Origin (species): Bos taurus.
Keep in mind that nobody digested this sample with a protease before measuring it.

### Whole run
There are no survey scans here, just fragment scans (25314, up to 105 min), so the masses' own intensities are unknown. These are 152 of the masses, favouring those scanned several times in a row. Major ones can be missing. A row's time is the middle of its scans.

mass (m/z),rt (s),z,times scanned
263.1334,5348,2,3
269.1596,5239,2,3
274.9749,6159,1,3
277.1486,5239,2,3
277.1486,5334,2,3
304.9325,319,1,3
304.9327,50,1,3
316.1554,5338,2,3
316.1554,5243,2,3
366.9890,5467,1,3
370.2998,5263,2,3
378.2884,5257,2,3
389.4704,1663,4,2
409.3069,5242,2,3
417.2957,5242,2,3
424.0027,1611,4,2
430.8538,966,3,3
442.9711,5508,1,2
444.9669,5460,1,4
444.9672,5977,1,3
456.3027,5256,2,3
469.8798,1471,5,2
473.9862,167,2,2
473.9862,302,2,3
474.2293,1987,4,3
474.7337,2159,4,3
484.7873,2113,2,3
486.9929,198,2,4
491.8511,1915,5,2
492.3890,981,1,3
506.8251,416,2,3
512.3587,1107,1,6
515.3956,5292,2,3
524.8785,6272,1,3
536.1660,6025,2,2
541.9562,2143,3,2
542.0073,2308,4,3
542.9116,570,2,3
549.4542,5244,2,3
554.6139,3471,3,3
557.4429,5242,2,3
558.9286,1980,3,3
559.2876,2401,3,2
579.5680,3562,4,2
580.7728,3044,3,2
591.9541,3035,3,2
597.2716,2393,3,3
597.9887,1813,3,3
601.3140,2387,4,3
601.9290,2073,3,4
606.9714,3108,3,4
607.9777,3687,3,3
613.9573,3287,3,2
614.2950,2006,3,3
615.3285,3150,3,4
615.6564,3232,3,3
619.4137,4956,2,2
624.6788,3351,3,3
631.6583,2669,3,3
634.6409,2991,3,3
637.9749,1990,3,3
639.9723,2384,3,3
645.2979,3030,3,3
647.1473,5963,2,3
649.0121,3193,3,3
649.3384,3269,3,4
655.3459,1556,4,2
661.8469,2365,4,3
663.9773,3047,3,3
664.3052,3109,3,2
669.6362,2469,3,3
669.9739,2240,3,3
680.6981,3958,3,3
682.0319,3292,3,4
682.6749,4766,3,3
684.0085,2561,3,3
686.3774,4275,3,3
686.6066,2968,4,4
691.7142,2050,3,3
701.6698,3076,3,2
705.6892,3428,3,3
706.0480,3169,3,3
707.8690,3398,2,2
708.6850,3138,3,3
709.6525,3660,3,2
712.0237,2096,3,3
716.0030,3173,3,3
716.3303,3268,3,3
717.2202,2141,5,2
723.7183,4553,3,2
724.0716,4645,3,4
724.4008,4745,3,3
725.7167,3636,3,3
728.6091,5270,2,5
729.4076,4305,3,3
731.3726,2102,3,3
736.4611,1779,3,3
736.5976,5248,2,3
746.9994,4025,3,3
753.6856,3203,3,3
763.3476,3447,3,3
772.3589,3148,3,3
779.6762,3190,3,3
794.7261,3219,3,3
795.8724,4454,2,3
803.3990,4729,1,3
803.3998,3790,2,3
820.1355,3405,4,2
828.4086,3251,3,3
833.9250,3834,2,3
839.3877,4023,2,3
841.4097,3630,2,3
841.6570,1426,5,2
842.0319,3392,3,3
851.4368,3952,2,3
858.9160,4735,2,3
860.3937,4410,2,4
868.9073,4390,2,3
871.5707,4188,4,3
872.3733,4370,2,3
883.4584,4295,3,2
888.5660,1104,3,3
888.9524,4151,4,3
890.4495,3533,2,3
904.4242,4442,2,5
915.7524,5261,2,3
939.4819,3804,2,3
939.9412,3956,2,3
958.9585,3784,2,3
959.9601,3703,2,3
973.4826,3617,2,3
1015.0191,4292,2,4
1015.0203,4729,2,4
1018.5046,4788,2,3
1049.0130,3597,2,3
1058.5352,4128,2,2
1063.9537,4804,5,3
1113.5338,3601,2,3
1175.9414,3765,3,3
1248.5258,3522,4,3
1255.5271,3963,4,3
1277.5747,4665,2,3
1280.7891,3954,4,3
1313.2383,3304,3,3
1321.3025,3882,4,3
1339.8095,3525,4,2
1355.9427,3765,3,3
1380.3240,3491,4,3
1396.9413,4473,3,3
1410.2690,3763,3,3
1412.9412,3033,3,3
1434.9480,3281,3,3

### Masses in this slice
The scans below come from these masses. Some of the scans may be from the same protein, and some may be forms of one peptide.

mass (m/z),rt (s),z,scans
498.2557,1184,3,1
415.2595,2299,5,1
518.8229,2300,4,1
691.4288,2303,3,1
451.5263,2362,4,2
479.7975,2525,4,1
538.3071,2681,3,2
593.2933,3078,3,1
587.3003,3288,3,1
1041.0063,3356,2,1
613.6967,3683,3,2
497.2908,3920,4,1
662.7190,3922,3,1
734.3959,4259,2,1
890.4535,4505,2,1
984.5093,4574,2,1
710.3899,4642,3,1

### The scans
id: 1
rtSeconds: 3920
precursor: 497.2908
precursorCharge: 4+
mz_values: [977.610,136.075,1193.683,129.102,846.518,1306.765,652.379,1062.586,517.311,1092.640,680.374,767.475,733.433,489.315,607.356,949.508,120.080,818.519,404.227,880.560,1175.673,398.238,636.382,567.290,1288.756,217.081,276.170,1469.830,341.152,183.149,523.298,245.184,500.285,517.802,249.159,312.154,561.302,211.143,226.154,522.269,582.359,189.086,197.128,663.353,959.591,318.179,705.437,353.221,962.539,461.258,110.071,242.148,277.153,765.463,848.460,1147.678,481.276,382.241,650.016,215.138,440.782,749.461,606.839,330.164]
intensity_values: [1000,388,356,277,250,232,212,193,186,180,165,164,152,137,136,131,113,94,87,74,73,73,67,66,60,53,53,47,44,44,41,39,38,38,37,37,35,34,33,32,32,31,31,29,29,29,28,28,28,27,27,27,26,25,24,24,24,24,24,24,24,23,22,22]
Assigned peaks: 110.071 immonium H, 120.080 immonium F, 136.075 immonium Y, 183.149 internal PL-CO, 189.086 internal TD-CO, 197.128 internal LT-H2O, 211.143 internal PL, 215.138 internal LT, 217.081 internal TD, 242.148 internal QI, 245.184 y2, 249.159 internal IY-CO, 276.170 b2, 277.153 internal IY, 312.154 internal LTD-H2O, 330.164 internal LTD, 382.241 y3, 404.227 b3, 440.782 y8^2+, 489.315 a4, 500.285 b4-NH3, 517.311 b4, 582.359 y5, 652.379 a5, 663.353 b5-NH3, 680.374 b5, 749.461 y7-H2O, 767.475 y7, 880.560 y8, 959.591 y9-H2O, 977.610 y9, 1092.640 y10, 1175.673 y11-H2O, 1193.683 y11, 1288.756 y12-H2O, 1306.765 y12, 1469.830 y13
Best match: FKQIYLTDPLGKLSHIL
Estimated confidence: 99%

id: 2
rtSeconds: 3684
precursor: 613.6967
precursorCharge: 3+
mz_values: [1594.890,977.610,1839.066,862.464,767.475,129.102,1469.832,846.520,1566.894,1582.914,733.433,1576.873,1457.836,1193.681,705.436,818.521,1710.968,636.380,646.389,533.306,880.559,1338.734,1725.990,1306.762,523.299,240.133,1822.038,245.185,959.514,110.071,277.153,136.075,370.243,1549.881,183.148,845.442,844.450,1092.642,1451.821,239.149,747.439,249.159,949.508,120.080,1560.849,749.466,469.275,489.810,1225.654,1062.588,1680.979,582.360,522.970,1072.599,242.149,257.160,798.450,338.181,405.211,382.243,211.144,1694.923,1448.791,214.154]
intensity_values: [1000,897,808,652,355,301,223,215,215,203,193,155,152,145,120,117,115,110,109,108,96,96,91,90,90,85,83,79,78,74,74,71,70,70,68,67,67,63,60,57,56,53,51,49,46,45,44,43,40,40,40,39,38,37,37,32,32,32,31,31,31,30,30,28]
Compared with scan 1, the neutral mass is about 147.07 Da lighter. Shared peaks include that scan's y5, y7, y8, y9, y10, y11, y12 and y13. Shifted by that mass: that scan's b3 to 257.160 (b2 here), b4 to 370.243 (b3 here), b5 to 533.306 (b4 here).
Assigned peaks: 110.071 immonium H, 120.080 b2-H2O^2+, 136.075 immonium Y, 183.148 internal PL-CO, 211.144 internal PL, 214.154 internal QI-CO, 239.149 b2-H2O, 240.133 b2-NH3, 242.149 internal QI, 245.185 y2, 249.159 internal IY-CO, 257.160 b2, 277.153 internal IY, 338.181 internal LSH, 370.243 b3, 382.243 y3, 405.211 internal QIY, 469.275 y4, 533.306 b4, 582.360 y5, 646.389 b5, 747.439 b6, 749.466 y7-H2O, 767.475 y7, 844.450 b7-H2O, 845.442 b7-NH3, 862.464 b7, 880.559 y8, 959.514 b8, 977.610 y9, 1072.599 b9, 1092.642 y10, 1193.681 y11, 1306.762 y12, 1451.821 y13-H2O, 1457.836 b13, 1469.832 y13, 1566.894 a14, 1576.873 b14-H2O, 1582.914 y14, 1594.890 b14, 1710.968 y15, 1839.066 precursor
Best match: KQIYLTDPLGKLSHIL
Estimated confidence: 99%

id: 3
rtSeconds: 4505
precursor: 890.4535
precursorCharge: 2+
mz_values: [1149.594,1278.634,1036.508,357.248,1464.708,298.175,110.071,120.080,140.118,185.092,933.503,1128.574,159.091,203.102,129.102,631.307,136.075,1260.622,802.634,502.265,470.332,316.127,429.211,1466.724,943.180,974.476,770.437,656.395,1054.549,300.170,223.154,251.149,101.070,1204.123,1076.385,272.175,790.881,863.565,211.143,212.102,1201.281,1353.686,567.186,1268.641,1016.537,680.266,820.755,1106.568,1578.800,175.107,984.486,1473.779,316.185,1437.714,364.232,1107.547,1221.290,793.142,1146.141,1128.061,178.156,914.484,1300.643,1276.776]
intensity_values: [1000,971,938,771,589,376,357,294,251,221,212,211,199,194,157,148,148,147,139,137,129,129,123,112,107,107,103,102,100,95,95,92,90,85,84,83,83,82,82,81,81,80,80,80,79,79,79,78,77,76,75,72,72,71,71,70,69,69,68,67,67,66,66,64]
Assigned peaks: 129.102 y1-H2O, 136.075 immonium Y, 159.091 immonium W, 175.107 a2, 185.092 b2-H2O, 203.102 b2, 211.143 internal IP, 272.175 internal LW-CO, 298.175 b3-H2O, 300.170 internal LW, 316.127 internal WE, 316.185 b3, 357.248 y3, 429.211 internal LWE, 470.332 y4, 502.265 b4, 631.307 b5, 656.395 y6, 770.437 y7, 933.503 y8, 1036.508 y9, 1149.594 y10, 1260.622 y11-H2O, 1278.634 y11, 1464.708 y12
Best match: TTLWEICYNGEIPLK
Estimated confidence: 99%

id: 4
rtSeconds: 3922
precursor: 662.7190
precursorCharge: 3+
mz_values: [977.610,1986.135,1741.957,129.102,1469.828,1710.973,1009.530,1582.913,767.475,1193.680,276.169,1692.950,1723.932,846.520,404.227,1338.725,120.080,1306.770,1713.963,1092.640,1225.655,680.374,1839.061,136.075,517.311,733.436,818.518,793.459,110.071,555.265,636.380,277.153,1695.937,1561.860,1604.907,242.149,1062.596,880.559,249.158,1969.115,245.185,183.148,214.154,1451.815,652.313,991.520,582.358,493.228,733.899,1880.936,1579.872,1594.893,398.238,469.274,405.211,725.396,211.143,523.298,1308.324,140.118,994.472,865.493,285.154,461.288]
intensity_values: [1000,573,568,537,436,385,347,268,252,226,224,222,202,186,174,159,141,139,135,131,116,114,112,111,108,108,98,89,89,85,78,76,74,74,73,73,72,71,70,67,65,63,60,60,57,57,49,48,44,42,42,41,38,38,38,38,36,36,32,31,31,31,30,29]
Same neutral mass as scan 1, at another charge and at about the same time. The peaks in common include that scan's y5, y7, y8, y9, y10, y11, y12 and y13.
Assigned peaks: 110.071 immonium H, 120.080 immonium F, 136.075 immonium Y, 183.148 internal PL-CO, 211.143 internal PL, 214.154 internal QI-CO, 242.149 internal QI, 245.185 y2, 249.158 internal IY-CO, 276.169 b2, 277.153 internal IY, 404.227 b3, 405.211 internal QIY, 469.274 y4, 493.228 internal YLTD, 517.311 b4, 582.358 y5, 680.374 b5, 767.475 y7, 793.459 b6, 880.559 y8, 977.610 y9, 991.520 b8-H2O, 1009.530 b8, 1092.640 y10, 1193.680 y11, 1306.770 y12, 1451.815 y13-H2O, 1469.828 y13, 1582.913 y14, 1604.907 b14, 1692.950 y15-H2O, 1710.973 y15, 1713.963 a15, 1723.932 b15-H2O, 1741.957 b15, 1839.061 y16, 1986.135 precursor
Best match: FKQIYLTDPLGKLSHIL
Estimated confidence: 99%

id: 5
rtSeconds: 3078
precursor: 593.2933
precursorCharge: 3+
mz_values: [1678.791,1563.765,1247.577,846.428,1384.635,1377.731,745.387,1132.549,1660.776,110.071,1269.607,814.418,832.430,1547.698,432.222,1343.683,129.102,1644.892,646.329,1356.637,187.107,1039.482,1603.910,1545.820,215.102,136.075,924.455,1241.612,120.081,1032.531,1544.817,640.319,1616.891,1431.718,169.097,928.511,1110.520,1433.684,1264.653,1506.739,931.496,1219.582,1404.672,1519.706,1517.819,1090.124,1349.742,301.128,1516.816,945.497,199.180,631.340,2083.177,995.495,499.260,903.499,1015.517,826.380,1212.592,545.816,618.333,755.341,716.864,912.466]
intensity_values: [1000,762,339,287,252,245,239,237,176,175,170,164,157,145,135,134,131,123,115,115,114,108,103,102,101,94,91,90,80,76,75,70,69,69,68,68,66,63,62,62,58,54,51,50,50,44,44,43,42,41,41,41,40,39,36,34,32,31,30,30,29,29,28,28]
Assigned peaks: 110.071 immonium H, 120.081 immonium F, 136.075 immonium Y, 187.107 a2, 215.102 b2, 432.222 y3, 640.319 y5, 755.341 y6, 826.380 y7, 1343.683 y11, 1506.739 y12, 1563.765 y13, 1660.776 y14-H2O, 1678.791 y14
Best match: VDGYFRLTADAHHYL
Estimated confidence: 99%
Likely also present: NDRIFVSVTNERLVD [z=3] - 499.260 b4, 631.340 y5, 646.329 b5, 832.430 b7, 846.428 y7, 931.496 b8, 945.497 y8, 1032.531 y9, 1544.817 b13

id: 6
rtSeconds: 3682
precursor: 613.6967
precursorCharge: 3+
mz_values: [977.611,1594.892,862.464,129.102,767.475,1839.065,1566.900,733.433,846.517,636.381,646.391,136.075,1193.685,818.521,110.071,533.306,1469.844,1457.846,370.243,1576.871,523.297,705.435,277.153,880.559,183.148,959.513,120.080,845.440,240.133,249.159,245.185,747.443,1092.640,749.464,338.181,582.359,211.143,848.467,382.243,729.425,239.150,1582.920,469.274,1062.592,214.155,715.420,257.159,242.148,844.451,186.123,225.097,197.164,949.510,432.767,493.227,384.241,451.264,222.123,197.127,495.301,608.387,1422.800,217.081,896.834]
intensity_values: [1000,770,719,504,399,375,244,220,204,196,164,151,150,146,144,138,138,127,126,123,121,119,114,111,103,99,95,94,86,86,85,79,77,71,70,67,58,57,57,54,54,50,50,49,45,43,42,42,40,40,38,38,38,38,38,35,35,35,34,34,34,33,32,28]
The same precursor as scan 2 and at about the same time. Recurring here: scan 2's y5, y7, y8, y9, y10, y11, y13 and y14.
Assigned peaks: 110.071 immonium H, 120.080 b2-H2O^2+, 136.075 immonium Y, 183.148 internal PL-CO, 186.123 internal GK, 211.143 internal PL, 214.155 internal QI-CO, 217.081 internal TD, 225.097 internal SH, 239.150 b2-H2O, 240.133 b2-NH3, 242.148 internal QI, 245.185 y2, 249.159 internal IY-CO, 257.159 b2, 277.153 internal IY, 338.181 internal LSH, 370.243 b3, 382.243 y3, 384.241 y7^2+, 451.264 y4-H2O, 469.274 y4, 493.227 internal YLTD, 533.306 b4, 582.359 y5, 646.391 b5, 729.425 b13^2+, 747.443 b6, 749.464 y7-H2O, 767.475 y7, 844.451 b7-H2O, 845.440 b7-NH3, 862.464 b7, 880.559 y8, 959.513 b8, 977.611 y9, 1092.640 y10, 1193.685 y11, 1457.846 b13, 1469.844 y13, 1566.900 a14, 1576.871 b14-H2O, 1582.920 y14, 1594.892 b14, 1839.065 precursor
Best match: KQIYLTDPLGKLSHIL
Estimated confidence: 99%

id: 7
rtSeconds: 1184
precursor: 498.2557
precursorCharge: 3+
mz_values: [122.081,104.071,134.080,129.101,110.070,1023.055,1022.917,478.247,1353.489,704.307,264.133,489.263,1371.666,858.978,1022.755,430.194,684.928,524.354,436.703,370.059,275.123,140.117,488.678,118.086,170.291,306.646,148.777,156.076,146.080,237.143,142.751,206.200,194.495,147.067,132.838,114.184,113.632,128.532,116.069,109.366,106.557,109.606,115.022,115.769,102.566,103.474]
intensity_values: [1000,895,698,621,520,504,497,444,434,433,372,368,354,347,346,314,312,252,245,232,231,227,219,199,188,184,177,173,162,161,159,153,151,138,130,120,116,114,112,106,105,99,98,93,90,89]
Assigned peaks: none made
Best match: no reliable match

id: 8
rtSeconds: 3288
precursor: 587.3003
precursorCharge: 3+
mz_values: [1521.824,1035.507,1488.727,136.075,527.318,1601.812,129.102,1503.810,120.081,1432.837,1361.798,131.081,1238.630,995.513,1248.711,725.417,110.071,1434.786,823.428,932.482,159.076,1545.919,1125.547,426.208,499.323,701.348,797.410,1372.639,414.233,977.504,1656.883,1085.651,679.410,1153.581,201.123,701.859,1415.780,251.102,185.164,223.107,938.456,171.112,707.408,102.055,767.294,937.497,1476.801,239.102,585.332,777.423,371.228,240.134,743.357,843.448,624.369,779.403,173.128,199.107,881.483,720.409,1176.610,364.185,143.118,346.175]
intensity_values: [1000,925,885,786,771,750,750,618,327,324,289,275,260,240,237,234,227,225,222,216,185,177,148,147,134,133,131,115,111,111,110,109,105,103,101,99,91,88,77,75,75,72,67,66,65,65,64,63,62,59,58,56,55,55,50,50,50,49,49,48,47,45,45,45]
Assigned peaks: 102.055 immonium E, 110.071 immonium H, 131.081 a2, 136.075 immonium Y, 159.076 b2, 346.175 internal LSY-H2O, 364.185 internal LSY, 426.208 y4, 701.348 y12^2+, 881.483 y8, 1125.547 y10, 1238.630 y11, 1488.727 y13, 1601.812 y14
Best match: SALSYLEDKDLVHGNV
Estimated confidence: 90%

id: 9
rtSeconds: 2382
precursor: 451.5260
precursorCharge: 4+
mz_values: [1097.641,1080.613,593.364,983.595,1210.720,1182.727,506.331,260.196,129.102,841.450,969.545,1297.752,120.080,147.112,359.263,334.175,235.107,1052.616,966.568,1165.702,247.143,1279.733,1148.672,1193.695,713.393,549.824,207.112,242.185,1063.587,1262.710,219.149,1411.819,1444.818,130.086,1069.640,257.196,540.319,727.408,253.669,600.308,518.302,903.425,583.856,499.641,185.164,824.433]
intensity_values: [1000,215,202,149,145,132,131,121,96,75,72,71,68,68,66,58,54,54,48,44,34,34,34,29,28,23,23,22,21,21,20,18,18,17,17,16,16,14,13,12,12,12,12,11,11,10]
Assigned peaks: 120.080 immonium F, 129.102 b2^2+, 130.086 y1-NH3, 147.112 y1, 207.112 internal SF-CO, 219.149 internal FV-CO, 235.107 internal SF, 242.185 y2-H2O, 247.143 internal FV, 253.669 y4^2+, 257.196 b2, 260.196 y2, 334.175 internal SFV, 359.263 y3, 506.331 y4, 540.319 b9-H2O^2+, 593.364 y5, 966.568 b8-NH3, 983.595 b8, 1069.640 a9, 1080.613 b9-NH3, 1097.641 b9, 1182.727 a10, 1193.695 b10-NH3, 1210.720 b10, 1279.733 b11-H2O, 1297.752 b11, 1444.818 b12
Best match: KKQILRTDNISFVLK
Estimated confidence: 99%

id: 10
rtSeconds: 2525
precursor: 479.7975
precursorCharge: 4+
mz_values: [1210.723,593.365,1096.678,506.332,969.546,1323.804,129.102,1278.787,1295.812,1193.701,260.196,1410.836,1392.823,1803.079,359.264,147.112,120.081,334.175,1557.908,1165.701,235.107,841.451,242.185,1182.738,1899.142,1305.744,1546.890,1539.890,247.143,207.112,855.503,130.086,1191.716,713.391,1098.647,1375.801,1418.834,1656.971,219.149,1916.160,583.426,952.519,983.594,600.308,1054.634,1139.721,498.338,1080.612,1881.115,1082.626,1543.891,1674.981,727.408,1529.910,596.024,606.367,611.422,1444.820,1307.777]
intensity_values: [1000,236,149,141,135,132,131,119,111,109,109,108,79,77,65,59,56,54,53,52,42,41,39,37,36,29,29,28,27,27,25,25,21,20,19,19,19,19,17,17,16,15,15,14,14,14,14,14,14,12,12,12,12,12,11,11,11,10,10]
Compared with scan 9, this peptide measures about 113.09 Da heavier. Shared peaks include that scan's y1, y2, y3, y4 and y5. Moved by the same mass: that scan's b8 to 1096.678 (b9 here), b9 to 1210.723 (b10 here), b10 to 1323.804 (b11 here), b11 to 1410.836 (b12 here), b12 to 1557.908 (b13 here).
Assigned peaks: 120.081 immonium F, 129.102 y1-H2O, 130.086 y1-NH3, 147.112 y1, 207.112 internal SF-CO, 219.149 internal FV-CO, 235.107 internal SF, 242.185 b2, 247.143 internal FV, 260.196 y2, 334.175 internal SFV, 359.264 y3, 498.338 b4, 506.332 y4, 583.426 a5, 593.365 y5, 611.422 b5, 1096.678 b9, 1193.701 b10-NH3, 1210.723 b10, 1295.812 a11, 1305.744 y11, 1323.804 b11, 1392.823 b12-H2O, 1410.836 b12, 1418.834 y12, 1529.910 a13, 1539.890 b13-H2O, 1546.890 y13, 1557.908 b13, 1656.971 b14, 1674.981 y14, 1803.079 y15, 1916.160 precursor
Best match: LKKQILRTDNISFVLK
Estimated confidence: 99%

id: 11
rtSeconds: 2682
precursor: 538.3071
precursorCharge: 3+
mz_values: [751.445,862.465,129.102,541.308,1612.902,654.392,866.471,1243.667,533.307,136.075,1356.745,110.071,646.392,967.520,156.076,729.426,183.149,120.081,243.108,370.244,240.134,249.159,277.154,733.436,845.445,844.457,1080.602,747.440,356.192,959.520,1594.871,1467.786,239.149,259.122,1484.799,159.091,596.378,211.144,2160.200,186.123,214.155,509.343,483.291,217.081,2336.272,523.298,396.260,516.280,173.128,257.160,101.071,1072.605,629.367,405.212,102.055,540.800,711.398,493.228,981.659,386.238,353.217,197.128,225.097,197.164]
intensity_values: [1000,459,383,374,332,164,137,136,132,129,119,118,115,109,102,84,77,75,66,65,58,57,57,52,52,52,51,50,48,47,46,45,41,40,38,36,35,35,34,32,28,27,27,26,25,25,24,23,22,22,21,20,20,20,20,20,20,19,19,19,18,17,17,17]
Against scan 2, the neutral mass is about 226.17 Da lighter. Shared peaks include scan 2's b2, b3, b4, b5, b6, b7, b8 and b9. Shifted by that mass: scan 2's y3 to 156.076 (y1 here), y4 to 243.108 (y2 here), y5 to 356.192 (y3 here), y7 to 541.308 (y5 here), y8 to 654.392 (y6 here).
Assigned peaks: 101.071 immonium Q, 110.071 immonium H, 120.081 b2-H2O^2+, 136.075 immonium Y, 156.076 y1, 183.149 internal PL-CO, 186.123 internal GK, 211.144 internal PL, 217.081 internal TD, 225.097 y2-H2O, 239.149 b2-H2O, 240.134 b2-NH3, 243.108 y2, 249.159 internal IY-CO, 257.160 b2, 277.154 internal IY, 353.217 b3-NH3, 356.192 y3, 370.244 b3, 386.238 internal GKLS, 396.260 internal PLGK, 405.212 internal QIY, 493.228 internal YLTD, 509.343 internal PLGKL, 516.280 b4-NH3, 523.298 y5-H2O, 533.307 b4, 540.800 y10^2+, 541.308 y5, 596.378 internal PLGKLS, 629.367 b11^2+, 646.392 b5, 654.392 y6, 729.426 b13^2+, 733.436 y7-H2O, 747.440 b6, 751.445 y7, 844.457 b7-H2O, 845.445 b7-NH3, 862.465 b7, 866.471 y8, 959.520 b8, 967.520 y9, 1072.605 b9, 1080.602 y10, 1243.667 y11, 1356.745 y12, 1467.786 y13-NH3, 1484.799 y13, 1612.902 precursor
Best match: KQIYLTDPLGKLSH
Estimated confidence: 99%

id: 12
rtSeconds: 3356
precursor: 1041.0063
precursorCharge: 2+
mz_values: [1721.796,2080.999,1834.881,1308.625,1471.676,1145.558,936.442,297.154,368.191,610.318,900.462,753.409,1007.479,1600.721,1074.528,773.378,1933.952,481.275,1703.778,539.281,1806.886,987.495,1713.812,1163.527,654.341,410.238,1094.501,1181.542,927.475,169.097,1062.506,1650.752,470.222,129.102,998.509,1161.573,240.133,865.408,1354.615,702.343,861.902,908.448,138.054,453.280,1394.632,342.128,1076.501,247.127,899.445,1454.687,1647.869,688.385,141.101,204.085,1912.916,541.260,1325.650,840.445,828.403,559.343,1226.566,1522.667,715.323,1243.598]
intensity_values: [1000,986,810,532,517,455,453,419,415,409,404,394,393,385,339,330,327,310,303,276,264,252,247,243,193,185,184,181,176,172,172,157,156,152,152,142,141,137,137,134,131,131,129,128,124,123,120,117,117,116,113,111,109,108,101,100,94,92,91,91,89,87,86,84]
Assigned peaks: 141.101 a2, 169.097 b2, 240.133 b3, 247.127 y2, 297.154 internal PAQ, 342.128 internal PDE, 368.191 b4, 410.238 internal PAQL, 453.280 a5, 470.222 internal PDEK, 481.275 b5, 539.281 internal PAQLE, 541.260 internal PDEKA, 559.343 y5, 610.318 b6, 654.341 internal PDEKAL, 688.385 y6, 702.343 internal PAQLEY, 773.378 b7, 900.462 y8, 908.448 a8, 936.442 b8, 987.495 y9, 1007.479 b9, 1074.528 y10, 1076.501 b10-H2O, 1094.501 b10, 1145.558 y11, 1163.527 b11-H2O, 1181.542 b11, 1308.625 y12, 1471.676 y13, 1522.667 b14, 1600.721 y14, 1650.752 b15, 1703.778 b16-H2O, 1713.812 y15, 1721.796 b16, 1806.886 a17, 1834.881 b17, 1912.916 y17, 1933.952 b18, 2080.999 precursor
Best match: APAQLEYYASSPDEKALVE
Estimated confidence: 70%
Close rivals: PAAQLEYYASSPDEKALVE (confidence 30%)

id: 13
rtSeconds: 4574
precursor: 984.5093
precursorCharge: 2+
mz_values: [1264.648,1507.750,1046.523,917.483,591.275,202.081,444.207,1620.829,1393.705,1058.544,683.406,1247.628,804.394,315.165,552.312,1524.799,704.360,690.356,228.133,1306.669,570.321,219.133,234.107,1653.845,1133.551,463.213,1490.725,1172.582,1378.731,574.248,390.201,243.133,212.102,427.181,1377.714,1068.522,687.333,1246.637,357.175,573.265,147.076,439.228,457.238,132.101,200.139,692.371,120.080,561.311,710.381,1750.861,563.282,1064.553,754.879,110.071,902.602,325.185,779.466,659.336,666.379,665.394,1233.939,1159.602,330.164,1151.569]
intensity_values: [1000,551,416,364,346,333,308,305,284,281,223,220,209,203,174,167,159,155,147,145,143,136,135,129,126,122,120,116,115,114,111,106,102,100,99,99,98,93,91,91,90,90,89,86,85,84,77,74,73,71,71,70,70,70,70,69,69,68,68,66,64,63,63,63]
Assigned peaks: 110.071 immonium H, 120.080 immonium F, 132.101 y1, 202.081 b2, 219.133 y2, 243.133 internal LE, 315.165 b3, 330.164 y3-H2O, 357.175 internal NLE, 390.201 internal LEF, 427.181 b4-NH3, 444.207 b4, 561.311 internal PVHNL, 563.282 a5, 573.265 b5-H2O, 574.248 b5-NH3, 591.275 b5, 687.333 b6-NH3, 690.356 internal PVHNLE, 704.360 b6, 1068.522 y9, 1151.569 b10, 1247.628 b11-NH3, 1393.705 b12, 1490.725 b13-NH3, 1507.750 b13, 1524.799 y13, 1620.829 b14, 1653.845 y14
Best match: SNLEFIPVHNLENLESL
Estimated confidence: 99%
Likely also present: NIQTLLINPNIATVQTSQ [z=2] - 147.076 y1, 228.133 b2, 234.107 y2, 457.238 b4, 463.213 y4, 570.321 b5, 683.406 b6, 1058.544 y10, 1172.582 y11

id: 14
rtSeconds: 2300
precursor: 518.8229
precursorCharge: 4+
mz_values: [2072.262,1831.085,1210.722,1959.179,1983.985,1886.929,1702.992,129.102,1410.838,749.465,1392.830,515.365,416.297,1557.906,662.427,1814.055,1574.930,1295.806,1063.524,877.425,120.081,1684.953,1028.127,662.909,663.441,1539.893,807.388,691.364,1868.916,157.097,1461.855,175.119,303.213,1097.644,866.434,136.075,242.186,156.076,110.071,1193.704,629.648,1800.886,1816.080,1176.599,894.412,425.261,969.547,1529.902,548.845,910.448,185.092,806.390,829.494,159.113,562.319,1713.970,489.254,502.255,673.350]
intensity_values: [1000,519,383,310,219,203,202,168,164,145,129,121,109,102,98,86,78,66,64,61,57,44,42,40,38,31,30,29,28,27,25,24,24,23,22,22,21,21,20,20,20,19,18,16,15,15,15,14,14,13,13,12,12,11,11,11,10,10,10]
Against scan 10, this peptide measures about 156.10 Da heavier. The peaks in common include that scan's b2, b10, b12 and b13. Shifted by that mass: scan 10's y1 to 303.213 (y2 here), y2 to 416.297 (y3 here), y3 to 515.365 (y4 here), y4 to 662.427 (y5 here), y5 to 749.465 (y6 here).
Assigned peaks: 120.081 immonium F, 175.119 y1, 242.186 b2, 303.213 y2, 416.297 y3, 515.365 y4, 548.845 b9^2+, 662.427 y5, 749.465 y6, 1193.704 b10-NH3, 1210.722 b10, 1392.830 b12-H2O, 1410.838 b12, 1461.855 y12, 1529.902 a13, 1539.893 b13-H2O, 1557.906 b13, 1574.930 y13, 1702.992 y14, 1814.055 y15-NH3, 1831.085 y15, 1959.179 y16, 2072.262 precursor
Best match: LKKQILRTDNISFVLKR
Estimated confidence: 99%
Likely also present: SPSMRATYLSVADEHLRH [z=4] - 156.076 y1, 185.092 b2, 425.261 y3, 562.319 y4, 691.364 y5, 806.390 y6, 877.425 y7, 894.412 b8, 1063.524 y9

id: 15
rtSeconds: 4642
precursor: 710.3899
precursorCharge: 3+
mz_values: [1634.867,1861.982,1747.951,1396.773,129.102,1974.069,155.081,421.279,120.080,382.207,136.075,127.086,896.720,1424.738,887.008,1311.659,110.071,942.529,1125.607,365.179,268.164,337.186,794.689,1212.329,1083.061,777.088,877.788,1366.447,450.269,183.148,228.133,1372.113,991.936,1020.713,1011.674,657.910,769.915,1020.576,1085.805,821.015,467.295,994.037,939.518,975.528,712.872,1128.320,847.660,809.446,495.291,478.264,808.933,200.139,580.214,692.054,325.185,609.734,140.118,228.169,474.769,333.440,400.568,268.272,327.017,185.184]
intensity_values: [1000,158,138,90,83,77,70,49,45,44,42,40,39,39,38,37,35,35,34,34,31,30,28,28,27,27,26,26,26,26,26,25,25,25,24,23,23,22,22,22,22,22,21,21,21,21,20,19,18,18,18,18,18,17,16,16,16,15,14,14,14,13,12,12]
Assigned peaks: 127.086 a2, 136.075 immonium Y, 155.081 b2, 200.139 internal LN-CO, 228.133 internal LN, 268.164 b3, 325.185 internal PLN, 365.179 b4-NH3, 382.207 b4, 467.295 a5, 478.264 b5-NH3, 495.291 b5, 712.872 y13^2+, 808.933 y15-H2O^2+, 1311.659 y12, 1424.738 y13, 1634.867 y15, 1747.951 y16, 1861.982 y17
Best match: GPLNIPLLADVTRKLSSDYG
Estimated confidence: 90%

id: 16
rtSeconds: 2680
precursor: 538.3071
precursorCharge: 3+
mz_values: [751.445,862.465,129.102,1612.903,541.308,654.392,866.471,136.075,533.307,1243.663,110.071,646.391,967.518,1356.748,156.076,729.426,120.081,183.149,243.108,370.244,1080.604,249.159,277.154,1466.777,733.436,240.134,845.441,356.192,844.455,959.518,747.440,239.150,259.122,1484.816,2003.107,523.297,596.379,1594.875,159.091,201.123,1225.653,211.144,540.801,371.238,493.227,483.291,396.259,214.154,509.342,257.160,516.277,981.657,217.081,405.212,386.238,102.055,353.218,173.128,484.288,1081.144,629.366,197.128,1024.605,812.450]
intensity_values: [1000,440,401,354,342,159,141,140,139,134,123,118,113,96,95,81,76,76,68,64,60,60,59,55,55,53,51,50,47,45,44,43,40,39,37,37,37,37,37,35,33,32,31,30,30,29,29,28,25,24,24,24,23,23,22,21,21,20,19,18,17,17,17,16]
Same precursor as scan 11 and at about the same time. The peaks in common include that scan's y7, y8, y9, y10, y10^2+, y11, y12 and y13.
Assigned peaks: 110.071 immonium H, 120.081 b2-H2O^2+, 136.075 immonium Y, 156.076 y1, 173.128 internal LS-CO, 183.149 internal PL-CO, 201.123 internal LS, 211.144 internal PL, 217.081 internal TD, 239.150 b2-H2O, 240.134 b2-NH3, 243.108 y2, 249.159 internal IY-CO, 257.160 b2, 277.154 internal IY, 353.218 b3-NH3, 356.192 y3, 370.244 b3, 386.238 internal GKLS, 396.259 internal PLGK, 405.212 internal QIY, 484.288 y4, 493.227 internal YLTD, 509.342 internal PLGKL, 516.277 b4-NH3, 523.297 y5-H2O, 533.307 b4, 540.801 y10^2+, 541.308 y5, 596.379 internal PLGKLS, 629.366 b11^2+, 646.391 b5, 654.392 y6, 729.426 b13^2+, 733.436 y7-H2O, 747.440 b6, 751.445 y7, 844.455 b7-H2O, 845.441 b7-NH3, 862.465 b7, 866.471 y8, 959.518 b8, 967.518 y9, 1080.604 y10, 1225.653 y11-H2O, 1243.663 y11, 1356.748 y12, 1484.816 y13, 1612.903 precursor
Best match: KQIYLTDPLGKLSH
Estimated confidence: 99%

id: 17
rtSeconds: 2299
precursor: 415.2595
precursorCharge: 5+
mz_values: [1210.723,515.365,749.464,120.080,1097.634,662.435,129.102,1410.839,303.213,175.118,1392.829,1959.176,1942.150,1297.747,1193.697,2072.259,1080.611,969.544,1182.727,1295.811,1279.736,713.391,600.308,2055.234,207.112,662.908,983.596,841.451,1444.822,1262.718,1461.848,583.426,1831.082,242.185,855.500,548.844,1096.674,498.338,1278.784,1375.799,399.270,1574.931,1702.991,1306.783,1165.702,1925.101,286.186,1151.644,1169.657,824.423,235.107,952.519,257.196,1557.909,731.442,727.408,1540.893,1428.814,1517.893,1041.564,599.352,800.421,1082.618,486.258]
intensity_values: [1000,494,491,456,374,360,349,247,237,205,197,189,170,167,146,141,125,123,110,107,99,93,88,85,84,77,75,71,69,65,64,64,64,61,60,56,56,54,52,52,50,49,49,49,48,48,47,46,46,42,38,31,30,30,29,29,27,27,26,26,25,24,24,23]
Same neutral mass as scan 14, at another charge and at about the same time. Shared peaks include that scan's y4, y5, y6, y12, y13, y14, y15 and y16.
Assigned peaks: 120.080 immonium F, 175.118 y1, 207.112 internal SF-CO, 235.107 internal SF, 242.185 b2, 257.196 internal KK, 286.186 y2-NH3, 303.213 y2, 399.270 y3-NH3, 498.338 b4, 515.365 y4, 548.844 b9^2+, 662.435 y5, 749.464 y6, 1096.674 b9, 1182.727 a10, 1193.697 b10-NH3, 1210.723 b10, 1306.783 b11-NH3, 1392.829 b12-H2O, 1410.839 b12, 1444.822 y12-NH3, 1461.848 y12, 1540.893 b13-NH3, 1557.909 b13, 1574.931 y13, 1702.991 y14, 1831.082 y15, 1942.150 y16-NH3, 1959.176 y16, 2072.259 precursor
Best match: LKKQILRTDNISFVLKR
Estimated confidence: 99%

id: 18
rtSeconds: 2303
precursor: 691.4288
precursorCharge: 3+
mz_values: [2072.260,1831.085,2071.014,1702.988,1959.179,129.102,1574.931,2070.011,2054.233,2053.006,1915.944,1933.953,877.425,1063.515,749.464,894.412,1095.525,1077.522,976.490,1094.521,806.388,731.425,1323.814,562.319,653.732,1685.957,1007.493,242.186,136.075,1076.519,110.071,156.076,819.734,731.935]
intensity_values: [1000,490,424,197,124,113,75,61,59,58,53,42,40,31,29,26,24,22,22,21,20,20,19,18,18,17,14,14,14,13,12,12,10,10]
Same neutral mass as scan 14, in a different charge state and at about the same time. Shared peaks include scan 14's b2, y6, y13, y14, y15 and y16.
Assigned peaks: 242.186 b2, 653.732 y16^3+, 731.425 y12^2+, 749.464 y6, 1323.814 b11, 1574.931 y13, 1685.957 y14-NH3, 1702.988 y14, 1831.085 y15, 1959.179 y16, 2072.260 precursor
Best match: LKKQILRTDNISFVLKR
Estimated confidence: 90%
Likely also present: SPSMRATYLSVADEHLRH [z=3] - 156.076 y1, 562.319 y4, 806.388 y6, 877.425 y7, 894.412 b8, 976.490 y8, 1007.493 b9, 1094.521 b10

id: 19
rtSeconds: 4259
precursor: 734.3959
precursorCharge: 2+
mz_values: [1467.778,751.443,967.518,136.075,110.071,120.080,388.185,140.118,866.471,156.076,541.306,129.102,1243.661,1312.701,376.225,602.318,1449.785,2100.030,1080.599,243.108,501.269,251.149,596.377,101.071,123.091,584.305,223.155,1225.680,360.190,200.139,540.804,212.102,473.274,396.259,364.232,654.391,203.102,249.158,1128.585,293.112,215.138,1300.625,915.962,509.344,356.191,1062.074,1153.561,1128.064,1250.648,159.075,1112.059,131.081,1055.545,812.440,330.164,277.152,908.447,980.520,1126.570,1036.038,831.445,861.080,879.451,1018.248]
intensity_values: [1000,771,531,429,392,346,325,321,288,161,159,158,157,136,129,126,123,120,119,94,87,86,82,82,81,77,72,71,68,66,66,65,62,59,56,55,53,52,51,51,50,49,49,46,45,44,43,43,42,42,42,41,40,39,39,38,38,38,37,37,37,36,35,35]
Against scan 11, the neutral mass is about 145.12 Da lighter. The peaks in common include that scan's y5, y6, y7, y8, y9, y10, y10^2+ and y11. Shifted by that mass: that scan's b4 to 388.185 (b3 here), b5 to 501.269 (b4 here), b6 to 602.318 (b5 here).
Assigned peaks: 101.071 immonium Q, 110.071 immonium H, 136.075 immonium Y, 156.076 y1, 215.138 internal LT, 243.108 y2, 249.158 internal IY-CO, 277.152 internal IY, 330.164 internal LTD, 356.191 y3, 360.190 a3, 376.225 y7^2+, 388.185 b3, 396.259 internal PLGK, 473.274 a4, 501.269 b4, 509.344 internal PLGKL, 540.804 y10^2+, 541.306 y5, 584.305 b5-H2O, 596.377 internal PLGKLS, 602.318 b5, 654.391 y6, 751.443 y7, 866.471 y8, 967.518 y9, 1080.599 y10, 1225.680 b11, 1243.661 y11, 1312.701 b12, 1467.778 precursor
Best match: (pyro)-QIYLTDPLGKLSH
Estimated confidence: 99%

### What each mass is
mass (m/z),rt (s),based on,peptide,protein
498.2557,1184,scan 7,unassigned,-
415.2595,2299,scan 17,LKKQILRTDNISFVLKR,JAK1
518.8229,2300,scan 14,LKKQILRTDNISFVLKR,JAK1
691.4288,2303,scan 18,LKKQILRTDNISFVLKR,JAK1
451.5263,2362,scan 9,KKQILRTDNISFVLK,JAK1
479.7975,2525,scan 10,LKKQILRTDNISFVLK,JAK1
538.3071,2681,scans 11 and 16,KQIYLTDPLGKLSH,CBS
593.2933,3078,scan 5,VDGYFRLTADAHHYL,JAK1
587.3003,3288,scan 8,SALSYLEDKDLVHGNV,JAK1
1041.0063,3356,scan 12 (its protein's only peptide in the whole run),APAQLEYYASSPDEKALVE (uncertain),"ATP11B, if the peptide is right (rests on one peptide)"
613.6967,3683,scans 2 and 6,KQIYLTDPLGKLSHIL,CBS
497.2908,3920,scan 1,FKQIYLTDPLGKLSHIL,CBS
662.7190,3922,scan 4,FKQIYLTDPLGKLSHIL,CBS
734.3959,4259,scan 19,(pyro)-QIYLTDPLGKLSH,CBS
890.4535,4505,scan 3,TTLWEICYNGEIPLK,JAK1
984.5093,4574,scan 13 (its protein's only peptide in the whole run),SNLEFIPVHNLENLESL,CD180 (rests on one peptide)
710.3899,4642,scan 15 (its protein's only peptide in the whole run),GPLNIPLLADVTRKLSSDYG,PRDX2 (rests on one peptide)

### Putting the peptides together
- Scans 1, 2, 4, 6, 11, 16 and 19: 4 peptides of Cystathionine beta-synthase (CBS, A0A3Q1LSY7). These scans cover residues 514-530 of its 596 residues.
- Scans 3, 5, 8, 9, 10, 14, 17 and 18: 6 peptides of Tyrosine-protein kinase (JAK1, A0ABI0P1V8). These scans cover residues 409-423, 526-542, 700-715 and 781-795 of its 1159 residues.